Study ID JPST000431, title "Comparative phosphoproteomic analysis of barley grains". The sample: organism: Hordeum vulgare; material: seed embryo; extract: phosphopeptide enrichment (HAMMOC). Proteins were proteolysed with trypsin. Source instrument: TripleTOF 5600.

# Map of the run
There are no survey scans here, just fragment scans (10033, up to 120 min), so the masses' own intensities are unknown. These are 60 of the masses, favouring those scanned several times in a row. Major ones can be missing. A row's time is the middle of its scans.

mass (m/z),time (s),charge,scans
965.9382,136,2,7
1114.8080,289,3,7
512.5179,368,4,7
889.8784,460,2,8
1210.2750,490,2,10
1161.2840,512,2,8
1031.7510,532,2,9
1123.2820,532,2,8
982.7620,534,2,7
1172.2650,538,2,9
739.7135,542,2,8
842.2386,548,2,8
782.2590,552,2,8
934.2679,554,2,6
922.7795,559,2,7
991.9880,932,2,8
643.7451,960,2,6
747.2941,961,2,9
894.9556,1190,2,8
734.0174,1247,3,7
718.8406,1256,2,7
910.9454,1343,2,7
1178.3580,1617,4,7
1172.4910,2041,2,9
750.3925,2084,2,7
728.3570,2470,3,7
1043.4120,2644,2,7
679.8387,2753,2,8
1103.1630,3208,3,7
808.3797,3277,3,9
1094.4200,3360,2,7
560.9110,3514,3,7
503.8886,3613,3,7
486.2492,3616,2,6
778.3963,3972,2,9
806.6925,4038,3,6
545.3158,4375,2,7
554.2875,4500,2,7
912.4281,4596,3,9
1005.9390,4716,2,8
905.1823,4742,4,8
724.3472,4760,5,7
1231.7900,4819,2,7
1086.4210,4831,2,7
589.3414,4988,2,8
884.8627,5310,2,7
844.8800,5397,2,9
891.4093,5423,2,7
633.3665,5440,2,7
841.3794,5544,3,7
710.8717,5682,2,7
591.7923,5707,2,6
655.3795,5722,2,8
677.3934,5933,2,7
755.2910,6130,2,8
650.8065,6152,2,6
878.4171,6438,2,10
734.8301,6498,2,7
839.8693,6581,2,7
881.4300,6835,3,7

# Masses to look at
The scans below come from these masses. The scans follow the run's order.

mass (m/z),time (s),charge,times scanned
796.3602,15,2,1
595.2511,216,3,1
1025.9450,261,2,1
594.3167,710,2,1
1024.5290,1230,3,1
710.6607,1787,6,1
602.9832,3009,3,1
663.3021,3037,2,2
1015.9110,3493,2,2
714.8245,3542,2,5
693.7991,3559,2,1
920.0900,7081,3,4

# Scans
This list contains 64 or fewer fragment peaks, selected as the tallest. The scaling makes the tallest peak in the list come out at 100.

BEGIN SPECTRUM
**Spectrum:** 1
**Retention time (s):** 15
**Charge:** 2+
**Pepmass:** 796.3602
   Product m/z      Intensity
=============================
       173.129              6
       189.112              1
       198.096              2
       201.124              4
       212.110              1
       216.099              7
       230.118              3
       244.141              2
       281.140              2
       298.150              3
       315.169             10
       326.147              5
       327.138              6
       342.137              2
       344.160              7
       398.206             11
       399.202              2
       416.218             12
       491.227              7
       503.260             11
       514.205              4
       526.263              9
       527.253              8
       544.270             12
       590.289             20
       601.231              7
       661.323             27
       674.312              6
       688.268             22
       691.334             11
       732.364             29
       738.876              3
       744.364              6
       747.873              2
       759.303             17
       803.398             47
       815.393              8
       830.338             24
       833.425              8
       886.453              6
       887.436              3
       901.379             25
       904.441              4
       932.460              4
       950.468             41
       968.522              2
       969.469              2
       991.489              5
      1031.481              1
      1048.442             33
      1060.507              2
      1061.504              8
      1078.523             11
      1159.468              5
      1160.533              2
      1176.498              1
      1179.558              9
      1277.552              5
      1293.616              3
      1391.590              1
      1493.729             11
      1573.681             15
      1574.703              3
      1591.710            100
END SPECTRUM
Fragment assignments:
m/z 601.231: y5
m/z 688.268: y6 +S
m/z 759.303: y7 +A
m/z 830.338: y8 +A
m/z 901.379: y9 +A
m/z 1048.442: y10 +F
m/z 1176.498: y11 +Q
m/z 1277.552: y12 +T
m/z 1391.590: y13 +N
m/z 201.124: b2 +SL
m/z 315.169: b3 +N
m/z 416.218: b4 +T
m/z 544.270: b5 +Q
m/z 691.334: b6 +F
m/z 833.425: b8 +AA
m/z 904.441: b9 +A
m/z 991.489: b10 +S
m/z 244.141: y2-H2O
m/z 503.260: y5-H3PO4
m/z 590.289: y6-H3PO4
m/z 661.323: y7-H3PO4
m/z 732.364: y8-H3PO4
m/z 803.398: y9-H3PO4
m/z 950.468: y10-H3PO4
m/z 1078.523: y11-H3PO4
m/z 1159.468: y11-NH3
m/z 1179.558: y12-H3PO4
m/z 1293.616: y13-H3PO4
m/z 398.206: b4-H2O
m/z 526.263: b5-H2O
m/z 527.253: b5-NH3
m/z 674.312: b6-NH3
m/z 744.364: b7-H2O
m/z 815.393: b8-H2O
m/z 886.453: b9-H2O
m/z 887.436: b9-NH3
m/z 1060.507: b11-H3PO4
m/z 173.129: a2
m/z 1591.710: precursor
m/z 216.099: internal-NT
m/z 491.227: internal-NTQF
Possible sequences:
#1 SLNTQFAAASS(ph)TASR [moderate]
#2 SLNTQFAAASST(ph)ASR [very weak]
Positional isomers that this scan does not fully resolve.

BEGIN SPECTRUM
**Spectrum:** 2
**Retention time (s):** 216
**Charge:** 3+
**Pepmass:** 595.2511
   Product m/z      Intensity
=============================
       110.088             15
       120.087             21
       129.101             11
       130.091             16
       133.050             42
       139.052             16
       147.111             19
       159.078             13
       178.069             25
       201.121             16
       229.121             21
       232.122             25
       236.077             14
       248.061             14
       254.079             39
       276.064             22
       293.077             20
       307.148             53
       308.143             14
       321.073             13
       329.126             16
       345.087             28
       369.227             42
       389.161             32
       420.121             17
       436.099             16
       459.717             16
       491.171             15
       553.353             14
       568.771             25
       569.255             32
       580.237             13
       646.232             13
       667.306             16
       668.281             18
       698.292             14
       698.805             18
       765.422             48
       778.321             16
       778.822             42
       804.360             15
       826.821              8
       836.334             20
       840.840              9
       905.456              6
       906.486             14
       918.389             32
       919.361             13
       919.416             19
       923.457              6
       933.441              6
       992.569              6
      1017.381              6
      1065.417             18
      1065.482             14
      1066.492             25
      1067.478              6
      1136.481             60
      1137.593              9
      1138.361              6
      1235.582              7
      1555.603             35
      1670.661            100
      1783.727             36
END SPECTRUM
Fragment assignments:
m/z 147.111: y1 +K
m/z 307.148: y2 +C(cam)
m/z 804.360: y6
m/z 918.389: y8 +GG
m/z 1065.482: y9 +F
m/z 1136.481: y10 +A
m/z 1235.582: y11 +V
m/z 698.292: y12²⁺ +C(cam)
m/z 1555.603: y13 +C(cam)
m/z 778.321: y13²⁺
m/z 1670.661: y14 +D
m/z 229.121: b2 +ID
m/z 129.101: y1-H2O
m/z 826.821: y14-H2O²⁺
m/z 201.121: a2
m/z 436.099: internal-DC(cam)C(cam)
Possible sequences:
#1 IDC(cam)C(cam)VAFGGHSC(cam)LC(cam)K [very strong]

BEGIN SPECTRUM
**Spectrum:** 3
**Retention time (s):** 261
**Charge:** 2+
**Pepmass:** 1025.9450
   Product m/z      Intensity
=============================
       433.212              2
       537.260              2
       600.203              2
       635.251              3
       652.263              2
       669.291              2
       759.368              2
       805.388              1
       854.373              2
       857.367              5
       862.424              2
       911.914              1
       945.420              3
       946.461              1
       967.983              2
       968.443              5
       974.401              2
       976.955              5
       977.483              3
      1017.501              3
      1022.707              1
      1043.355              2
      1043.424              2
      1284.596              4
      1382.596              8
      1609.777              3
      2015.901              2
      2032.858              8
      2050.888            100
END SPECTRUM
Fragment assignments:
m/z 433.212: y4
m/z 600.203: y5 +S(ph)
m/z 857.367: y8 +GSL
m/z 1043.424: y10 +GE
m/z 1382.596: y13 +PLE
m/z 854.373: y16²⁺ +PNN
m/z 669.291: b6
m/z 759.368: y8-H3PO4
m/z 945.420: y10-H3PO4
m/z 1284.596: y13-H3PO4
m/z 1609.777: y16-H3PO4
m/z 805.388: y16-H3PO4²⁺
m/z 652.263: b6-NH3
m/z 976.955: precursor-H3PO4²⁺
m/z 2050.888: precursor
Possible sequences:
#1 QTNPNNPLEGEGSLS(ph)GNSR [weak]
#2 QTNPNNPLEGEGS(ph)LSGNSR [very weak]
#3 QTNPNNPLEGEGSLSGNS(ph)R [very weak]
Positional isomers that this scan does not fully resolve.

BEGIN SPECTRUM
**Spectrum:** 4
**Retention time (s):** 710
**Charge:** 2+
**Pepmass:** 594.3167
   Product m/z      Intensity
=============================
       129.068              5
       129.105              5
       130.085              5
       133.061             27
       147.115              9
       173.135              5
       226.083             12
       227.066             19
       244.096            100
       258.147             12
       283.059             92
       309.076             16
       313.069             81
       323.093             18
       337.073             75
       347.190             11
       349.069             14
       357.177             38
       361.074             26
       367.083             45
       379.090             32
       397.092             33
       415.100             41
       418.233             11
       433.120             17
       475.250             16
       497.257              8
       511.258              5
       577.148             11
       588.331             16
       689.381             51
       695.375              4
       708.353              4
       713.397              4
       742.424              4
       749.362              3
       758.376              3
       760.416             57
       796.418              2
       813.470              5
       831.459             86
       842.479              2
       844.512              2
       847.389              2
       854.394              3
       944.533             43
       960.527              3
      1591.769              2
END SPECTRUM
Fragment assignments:
m/z 147.115: y1 +K
m/z 347.190: y3 +AE
m/z 418.233: y4 +A
m/z 475.250: y5 +G
m/z 588.331: y6 +L
m/z 689.381: y7 +T
m/z 760.416: y8 +A
m/z 831.459: y9 +A
m/z 944.533: y10 +L
m/z 244.096: b2 +DQ
m/z 357.177: b3 +L
m/z 713.397: b7
m/z 130.085: y1-NH3
m/z 258.147: y2-H2O
m/z 226.083: b2-H2O
m/z 227.066: b2-NH3
m/z 695.375: b7-H2O
Possible sequences:
#1 DQLAATLGAAEK [very strong]

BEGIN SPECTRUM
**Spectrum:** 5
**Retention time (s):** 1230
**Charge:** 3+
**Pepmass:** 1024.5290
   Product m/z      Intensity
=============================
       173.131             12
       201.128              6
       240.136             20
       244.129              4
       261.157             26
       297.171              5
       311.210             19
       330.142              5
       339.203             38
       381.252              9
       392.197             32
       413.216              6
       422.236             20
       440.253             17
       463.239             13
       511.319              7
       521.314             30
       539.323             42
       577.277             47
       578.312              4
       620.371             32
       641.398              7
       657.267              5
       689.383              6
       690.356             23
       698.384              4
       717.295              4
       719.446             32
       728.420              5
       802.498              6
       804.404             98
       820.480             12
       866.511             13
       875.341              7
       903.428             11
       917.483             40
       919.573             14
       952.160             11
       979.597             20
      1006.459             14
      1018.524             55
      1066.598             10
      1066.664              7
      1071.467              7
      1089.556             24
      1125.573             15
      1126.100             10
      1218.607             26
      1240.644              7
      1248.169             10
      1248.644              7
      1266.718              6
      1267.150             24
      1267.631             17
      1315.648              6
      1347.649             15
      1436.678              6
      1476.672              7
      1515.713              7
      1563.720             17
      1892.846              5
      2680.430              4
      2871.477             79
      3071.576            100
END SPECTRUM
Fragment assignments:
m/z 261.157: y2 +NK
m/z 392.197: y3 +M
m/z 463.239: y4 +A
m/z 577.277: y5 +N
m/z 690.356: y6 +L
m/z 804.404: y7 +N
m/z 917.483: y8 +L
m/z 1018.524: y9 +T
m/z 1089.556: y10 +A
m/z 1218.607: y11 +E
m/z 1347.649: y12 +E
m/z 1476.672: y13 +E
m/z 1563.720: y14 +S
m/z 903.428: y17²⁺ +GGQ
m/z 1892.846: y18 +S
m/z 1267.150: y24²⁺
m/z 2871.477: y28
m/z 440.253: b5
m/z 539.323: b6 +V
m/z 820.480: b9 +PAI
m/z 919.573: b10 +V
m/z 2680.430: b27
m/z 244.129: y2-NH3
m/z 422.236: b5-H2O
m/z 521.314: b6-H2O
m/z 802.498: b9-H2O
m/z 173.131: a2
m/z 3071.576: precursor
m/z 240.136: internal-PAA
m/z 330.142: internal-SGGQ
m/z 339.203: internal-VPAA
m/z 381.252: internal-VPAI
m/z 413.216: internal-NLNA
m/z 641.398: internal-PAIVFL
Possible sequences:
#1 TVPAAVPAIVFLSGGQSEEEATLNLNAMNK [very strong]

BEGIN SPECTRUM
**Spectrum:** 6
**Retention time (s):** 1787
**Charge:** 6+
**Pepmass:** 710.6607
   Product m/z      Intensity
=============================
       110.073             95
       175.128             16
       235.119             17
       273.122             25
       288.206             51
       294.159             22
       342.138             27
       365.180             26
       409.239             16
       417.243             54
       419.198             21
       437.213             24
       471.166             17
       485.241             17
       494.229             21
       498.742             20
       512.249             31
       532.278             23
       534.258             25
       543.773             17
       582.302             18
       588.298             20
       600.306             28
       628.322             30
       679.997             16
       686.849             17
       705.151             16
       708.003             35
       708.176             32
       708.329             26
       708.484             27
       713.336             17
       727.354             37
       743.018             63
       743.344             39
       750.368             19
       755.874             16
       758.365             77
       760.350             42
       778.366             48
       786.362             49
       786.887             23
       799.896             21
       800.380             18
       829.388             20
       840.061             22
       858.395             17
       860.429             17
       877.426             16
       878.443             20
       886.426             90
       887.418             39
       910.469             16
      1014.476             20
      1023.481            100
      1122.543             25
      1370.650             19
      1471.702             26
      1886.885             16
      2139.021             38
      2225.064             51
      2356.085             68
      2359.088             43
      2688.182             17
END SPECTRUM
Fragment assignments:
m/z 288.206: y2 +IR
m/z 417.243: y3 +E
m/z 532.278: y4 +D
m/z 758.365: y6 +PE
m/z 829.388: y7 +A
m/z 886.426: y8 +G
m/z 1023.481: y9 +H
m/z 512.249: y9²⁺
m/z 1122.543: y10 +V
m/z 799.896: y15²⁺
m/z 713.336: y20³⁺
m/z 2225.064: y21 +S
m/z 2356.085: y22 +M
m/z 858.395: y24³⁺ +GC(cam)
m/z 437.213: b4
m/z 494.229: b5 +G
m/z 778.366: b7 +FH
m/z 877.426: b8 +V
m/z 1014.476: b9 +H
m/z 628.322: b12²⁺ +ALG
m/z 1370.650: b13 +D
m/z 1471.702: b14 +T
m/z 786.887: b15²⁺ +T
m/z 419.198: b4-H2O
m/z 760.350: b7-H2O
m/z 498.742: b9-H2O²⁺
m/z 534.258: b10-H2O²⁺
m/z 727.354: b14-H2O²⁺
m/z 750.368: a7
m/z 235.119: internal-PH
m/z 110.073: Imm-H
Possible sequences:
#1 EGLHGFHVHALGDTTNGC(cam)MSTGPHFNPAGHVHGAPEDEIR [very strong]

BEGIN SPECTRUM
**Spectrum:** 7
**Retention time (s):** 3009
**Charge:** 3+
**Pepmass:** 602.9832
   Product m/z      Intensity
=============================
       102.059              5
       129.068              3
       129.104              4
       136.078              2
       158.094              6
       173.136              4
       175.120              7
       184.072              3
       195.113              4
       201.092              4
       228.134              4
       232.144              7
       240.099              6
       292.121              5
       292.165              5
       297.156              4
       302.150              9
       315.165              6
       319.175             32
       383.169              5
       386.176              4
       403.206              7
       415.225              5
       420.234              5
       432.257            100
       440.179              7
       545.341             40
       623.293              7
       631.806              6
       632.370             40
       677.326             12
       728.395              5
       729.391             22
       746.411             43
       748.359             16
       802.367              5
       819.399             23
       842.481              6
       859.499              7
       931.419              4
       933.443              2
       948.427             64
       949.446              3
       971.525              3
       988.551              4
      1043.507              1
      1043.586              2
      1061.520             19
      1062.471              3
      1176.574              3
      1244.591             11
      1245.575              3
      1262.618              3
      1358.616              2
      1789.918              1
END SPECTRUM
Fragment assignments:
m/z 175.120: y1 +R
m/z 232.144: y2 +G
m/z 319.175: y3 +S
m/z 432.257: y4 +I
m/z 545.341: y5 +I
m/z 632.370: y6 +S
m/z 746.411: y7 +N
m/z 859.499: y8 +L
m/z 988.551: y9 +E
m/z 292.165: b2 +KY
m/z 677.326: b5 +QQE
m/z 748.359: b6 +A
m/z 819.399: b7 +A
m/z 948.427: b8 +E
m/z 1061.520: b9 +L
m/z 1262.618: b11 +NS
m/z 631.806: b11²⁺
m/z 158.094: y1-NH3
m/z 302.150: y3-NH3
m/z 415.225: y4-NH3
m/z 728.395: y7-H2O
m/z 729.391: y7-NH3
m/z 842.481: y8-NH3
m/z 971.525: y9-NH3
m/z 802.367: b7-NH3
m/z 931.419: b8-NH3
m/z 1043.507: b9-H2O
m/z 1244.591: b11-H2O
m/z 1245.575: b11-NH3
m/z 623.293: b11-NH3²⁺
m/z 228.134: internal-LN
m/z 297.156: internal-LNS-H2O
m/z 315.165: internal-LNS
m/z 136.078: Imm-Y
Possible sequences:
#1 KYQQEAAELNSIISGR [very strong]

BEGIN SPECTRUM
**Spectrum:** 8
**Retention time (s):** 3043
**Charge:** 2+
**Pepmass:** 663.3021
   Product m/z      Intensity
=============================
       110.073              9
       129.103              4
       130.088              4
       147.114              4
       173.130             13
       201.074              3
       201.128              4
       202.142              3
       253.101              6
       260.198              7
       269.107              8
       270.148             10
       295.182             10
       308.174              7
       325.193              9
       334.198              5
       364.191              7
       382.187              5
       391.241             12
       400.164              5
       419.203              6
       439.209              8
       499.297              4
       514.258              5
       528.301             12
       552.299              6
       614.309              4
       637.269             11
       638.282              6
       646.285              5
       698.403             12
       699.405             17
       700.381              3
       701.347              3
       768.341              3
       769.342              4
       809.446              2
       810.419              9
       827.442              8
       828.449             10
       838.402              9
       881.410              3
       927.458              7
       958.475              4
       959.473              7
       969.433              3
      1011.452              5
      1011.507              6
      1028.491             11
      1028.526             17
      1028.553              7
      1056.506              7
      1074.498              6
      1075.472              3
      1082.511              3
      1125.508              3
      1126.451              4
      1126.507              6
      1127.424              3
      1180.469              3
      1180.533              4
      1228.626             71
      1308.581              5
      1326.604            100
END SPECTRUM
Fragment assignments:
m/z 147.114: y1 +K
m/z 260.198: y2 +L
m/z 391.241: y3 +M
m/z 528.301: y4 +H
m/z 698.403: y6 +GL
m/z 827.442: y7 +E
m/z 958.475: y8 +M
m/z 129.103: y1-H2O
m/z 130.088: y1-NH3
m/z 809.446: y7-H2O
m/z 810.419: y7-NH3
m/z 514.258: y9-H3PO4²⁺
m/z 270.148: b3-H3PO4
m/z 419.203: b8-H3PO4²⁺
m/z 173.130: a2
m/z 614.309: precursor-H3PO4²⁺
m/z 308.174: internal-GLH
m/z 110.073: Imm-H
Possible sequences:
#1 SIS(ph)MEGLHMLK [strong]
#2 S(ph)ISMEGLHMLK [very weak]
Positional isomers that this scan does not fully resolve.

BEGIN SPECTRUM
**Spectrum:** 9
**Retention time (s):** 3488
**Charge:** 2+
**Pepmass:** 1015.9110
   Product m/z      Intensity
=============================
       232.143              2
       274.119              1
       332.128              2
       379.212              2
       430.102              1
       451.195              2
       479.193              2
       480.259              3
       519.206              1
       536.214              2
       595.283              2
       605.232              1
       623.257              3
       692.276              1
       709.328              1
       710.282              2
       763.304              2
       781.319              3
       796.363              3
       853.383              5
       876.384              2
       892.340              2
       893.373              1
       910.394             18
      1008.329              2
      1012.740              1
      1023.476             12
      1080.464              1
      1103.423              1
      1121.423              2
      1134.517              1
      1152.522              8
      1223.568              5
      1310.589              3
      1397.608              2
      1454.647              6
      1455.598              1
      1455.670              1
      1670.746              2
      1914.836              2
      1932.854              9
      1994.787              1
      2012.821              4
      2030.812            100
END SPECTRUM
Fragment assignments:
m/z 232.143: y2 +GR
m/z 379.212: y3 +F
m/z 480.259: y4 +T
m/z 595.283: y5 +D
m/z 709.328: y6 +N
m/z 796.363: y7 +S
m/z 853.383: y8 +G
m/z 910.394: y9 +G
m/z 1023.476: y10 +L
m/z 1152.522: y11 +E
m/z 1223.568: y12 +A
m/z 1310.589: y13 +S
m/z 1397.608: y14 +S
m/z 1454.647: y15 +G
m/z 430.102: b3 +FDS(ph)
m/z 1008.329: b9
m/z 1121.423: b10 +L
m/z 893.373: y9-NH3
m/z 1134.517: y11-H2O
m/z 1670.746: y17-H3PO4
m/z 332.128: b3-H3PO4
m/z 479.193: b4-H3PO4
m/z 536.214: b5-H3PO4
m/z 623.257: b6-H3PO4
m/z 710.282: b7-H3PO4
m/z 781.319: b8-H3PO4
m/z 1103.423: b10-H2O
m/z 1080.464: b11-H3PO4
m/z 2030.812: precursor
Possible sequences:
#1 FDS(ph)FGSSAELGGSNDTFGR [very strong]

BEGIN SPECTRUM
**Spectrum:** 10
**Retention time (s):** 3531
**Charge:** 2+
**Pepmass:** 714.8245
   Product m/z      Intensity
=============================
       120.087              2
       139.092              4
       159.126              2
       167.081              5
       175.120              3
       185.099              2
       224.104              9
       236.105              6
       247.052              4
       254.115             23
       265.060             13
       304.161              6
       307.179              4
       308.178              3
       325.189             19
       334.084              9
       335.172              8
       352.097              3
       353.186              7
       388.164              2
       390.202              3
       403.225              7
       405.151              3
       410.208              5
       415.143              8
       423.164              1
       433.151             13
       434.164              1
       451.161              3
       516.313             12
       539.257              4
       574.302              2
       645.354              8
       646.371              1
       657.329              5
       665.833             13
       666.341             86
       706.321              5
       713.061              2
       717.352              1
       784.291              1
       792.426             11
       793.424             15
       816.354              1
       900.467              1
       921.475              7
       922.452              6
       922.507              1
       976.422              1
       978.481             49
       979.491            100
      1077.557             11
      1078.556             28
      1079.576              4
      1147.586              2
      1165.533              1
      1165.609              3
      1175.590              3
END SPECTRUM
Fragment assignments:
m/z 175.120: y1 +R
m/z 304.161: y2 +E
m/z 403.225: y3 +V
m/z 516.313: y4 +L
m/z 645.354: y5 +E
m/z 792.426: y6 +F
m/z 921.475: y7 +E
m/z 978.481: y8 +G
m/z 1077.557: y9 +V
m/z 265.060: b2 +S(ph)P
m/z 352.097: b3 +S
m/z 451.161: b4 +V
m/z 784.291: b7 +GEF
m/z 167.081: b2-H3PO4
m/z 247.052: b2-H2O
m/z 254.115: b3-H3PO4
m/z 334.084: b3-H2O
m/z 353.186: b4-H3PO4
m/z 433.151: b4-H2O
m/z 410.208: b5-H3PO4
m/z 423.164: a4
m/z 665.833: precursor-H3PO4²⁺
m/z 706.321: precursor-NH3²⁺
m/z 390.202: internal-FEL
Possible sequences:
#1 S(ph)PSVGEFELVER [very strong]

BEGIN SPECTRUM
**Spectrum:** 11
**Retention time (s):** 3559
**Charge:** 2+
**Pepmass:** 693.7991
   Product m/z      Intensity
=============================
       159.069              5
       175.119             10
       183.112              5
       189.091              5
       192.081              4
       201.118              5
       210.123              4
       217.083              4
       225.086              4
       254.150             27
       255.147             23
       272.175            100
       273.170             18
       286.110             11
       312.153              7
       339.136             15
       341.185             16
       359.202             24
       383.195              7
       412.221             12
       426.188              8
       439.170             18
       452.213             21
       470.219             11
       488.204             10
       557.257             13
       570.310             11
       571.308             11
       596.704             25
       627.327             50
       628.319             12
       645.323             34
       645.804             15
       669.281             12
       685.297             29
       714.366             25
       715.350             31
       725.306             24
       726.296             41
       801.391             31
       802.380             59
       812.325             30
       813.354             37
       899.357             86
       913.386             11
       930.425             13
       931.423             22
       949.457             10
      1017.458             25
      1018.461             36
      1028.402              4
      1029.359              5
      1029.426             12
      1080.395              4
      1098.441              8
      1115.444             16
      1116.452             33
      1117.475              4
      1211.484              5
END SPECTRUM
Fragment assignments:
m/z 175.119: y1 +R
m/z 272.175: y2 +P
m/z 439.170: y3 +S(ph)
m/z 725.306: y7
m/z 812.325: y8 +S
m/z 899.357: y9 +S
m/z 1028.402: y10 +E
m/z 1115.444: b12
m/z 255.147: y2-NH3
m/z 570.310: y6-H3PO4
m/z 627.327: y7-H3PO4
m/z 714.366: y8-H3PO4
m/z 801.391: y9-H3PO4
m/z 1211.484: y12-NH3
m/z 254.150: b3-H2O
m/z 341.185: b4-H2O
m/z 470.219: b5-H2O
m/z 557.257: b6-H2O
m/z 930.425: b11-H2O
m/z 1017.458: b12-H3PO4
m/z 685.297: precursor-NH3²⁺
m/z 217.083: internal-SE
Possible sequences:
#1 GTLSESSGGTAS(ph)PR [strong]
#2 GTLSESSGGT(ph)ASPR [very weak]
Positional isomers that this scan does not fully resolve.

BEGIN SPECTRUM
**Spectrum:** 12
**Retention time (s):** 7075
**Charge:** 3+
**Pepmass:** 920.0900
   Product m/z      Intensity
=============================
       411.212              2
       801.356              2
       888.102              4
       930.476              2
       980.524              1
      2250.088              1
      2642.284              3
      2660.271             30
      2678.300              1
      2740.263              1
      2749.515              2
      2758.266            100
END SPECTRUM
Fragment assignments:
m/z 930.476: y18²⁺
m/z 2250.088: y22
m/z 980.524: y9-NH3
m/z 411.212: b4-H3PO4
m/z 801.356: b8-H3PO4
m/z 2758.266: precursor
Possible sequences:
#1 RNAS(ph)TSSDMSSLASQGTPSNSAPLRR [very weak]
#2 RNASTS(ph)SDMSSLASQGTPSNSAPLRR [very weak]
#3 RNASTSS(ph)DMSSLASQGTPSNSAPLRR [very weak]
#4 RNAST(ph)SSDMSSLASQGTPSNSAPLRR [very weak]
Positional isomers that this scan does not fully resolve.

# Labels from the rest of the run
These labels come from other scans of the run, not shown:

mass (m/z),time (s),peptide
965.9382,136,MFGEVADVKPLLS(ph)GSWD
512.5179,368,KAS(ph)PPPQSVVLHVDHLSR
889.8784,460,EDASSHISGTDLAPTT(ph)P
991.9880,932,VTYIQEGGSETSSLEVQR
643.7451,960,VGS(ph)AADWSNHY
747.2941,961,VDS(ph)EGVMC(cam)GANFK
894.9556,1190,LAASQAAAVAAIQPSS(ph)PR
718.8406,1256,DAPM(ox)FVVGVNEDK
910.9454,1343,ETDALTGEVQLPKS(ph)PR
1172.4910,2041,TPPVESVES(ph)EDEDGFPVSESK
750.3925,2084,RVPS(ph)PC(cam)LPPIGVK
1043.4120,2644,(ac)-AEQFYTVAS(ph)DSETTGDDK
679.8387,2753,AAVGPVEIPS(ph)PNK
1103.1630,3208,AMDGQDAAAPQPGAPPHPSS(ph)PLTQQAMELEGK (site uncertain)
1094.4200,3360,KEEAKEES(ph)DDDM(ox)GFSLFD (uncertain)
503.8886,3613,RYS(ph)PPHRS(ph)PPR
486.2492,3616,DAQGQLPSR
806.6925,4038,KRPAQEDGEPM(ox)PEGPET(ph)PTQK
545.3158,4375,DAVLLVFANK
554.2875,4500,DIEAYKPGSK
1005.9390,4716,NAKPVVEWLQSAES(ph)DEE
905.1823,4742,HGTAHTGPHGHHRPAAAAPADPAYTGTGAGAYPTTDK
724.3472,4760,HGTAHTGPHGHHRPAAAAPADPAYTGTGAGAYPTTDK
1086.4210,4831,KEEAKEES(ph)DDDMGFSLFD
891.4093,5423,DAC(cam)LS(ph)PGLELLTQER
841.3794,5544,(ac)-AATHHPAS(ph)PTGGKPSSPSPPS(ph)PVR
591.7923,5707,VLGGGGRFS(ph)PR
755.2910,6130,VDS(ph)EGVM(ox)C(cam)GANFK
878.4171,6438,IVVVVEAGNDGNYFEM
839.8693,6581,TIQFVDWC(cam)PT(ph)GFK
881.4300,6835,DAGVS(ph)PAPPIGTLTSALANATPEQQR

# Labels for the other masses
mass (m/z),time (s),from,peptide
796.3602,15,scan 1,SLNTQFAAASS(ph)TASR (site uncertain)
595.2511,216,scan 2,IDC(cam)C(cam)VAFGGHSC(cam)LC(cam)K
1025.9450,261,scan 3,QTNPNNPLEGEGSLS(ph)GNSR (site uncertain)
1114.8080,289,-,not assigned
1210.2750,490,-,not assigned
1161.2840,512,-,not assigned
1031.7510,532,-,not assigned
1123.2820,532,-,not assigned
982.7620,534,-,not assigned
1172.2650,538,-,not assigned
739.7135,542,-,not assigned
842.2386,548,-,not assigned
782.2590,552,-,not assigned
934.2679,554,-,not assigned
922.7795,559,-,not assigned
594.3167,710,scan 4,DQLAATLGAAEK
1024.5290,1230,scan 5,TVPAAVPAIVFLSGGQSEEEATLNLNAMNK
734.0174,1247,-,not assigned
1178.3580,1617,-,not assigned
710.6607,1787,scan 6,EGLHGFHVHALGDTTNGC(cam)MSTGPHFNPAGHVHGAPEDEIR
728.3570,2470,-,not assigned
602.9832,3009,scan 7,KYQQEAAELNSIISGR
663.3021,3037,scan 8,SIS(ph)MEGLHMLK (site uncertain)
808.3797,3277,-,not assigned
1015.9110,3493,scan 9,FDS(ph)FGSSAELGGSNDTFGR
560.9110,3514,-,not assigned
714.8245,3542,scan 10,S(ph)PSVGEFELVER
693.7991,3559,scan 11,GTLSESSGGTAS(ph)PR (site uncertain)
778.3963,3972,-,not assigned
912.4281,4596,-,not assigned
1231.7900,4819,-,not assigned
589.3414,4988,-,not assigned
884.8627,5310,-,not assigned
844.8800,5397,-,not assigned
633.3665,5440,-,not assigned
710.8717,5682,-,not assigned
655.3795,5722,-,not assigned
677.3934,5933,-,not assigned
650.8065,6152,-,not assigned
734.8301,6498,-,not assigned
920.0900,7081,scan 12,RNAS(ph)TSSDMSSLASQGTPSNSAPLRR (only a guess)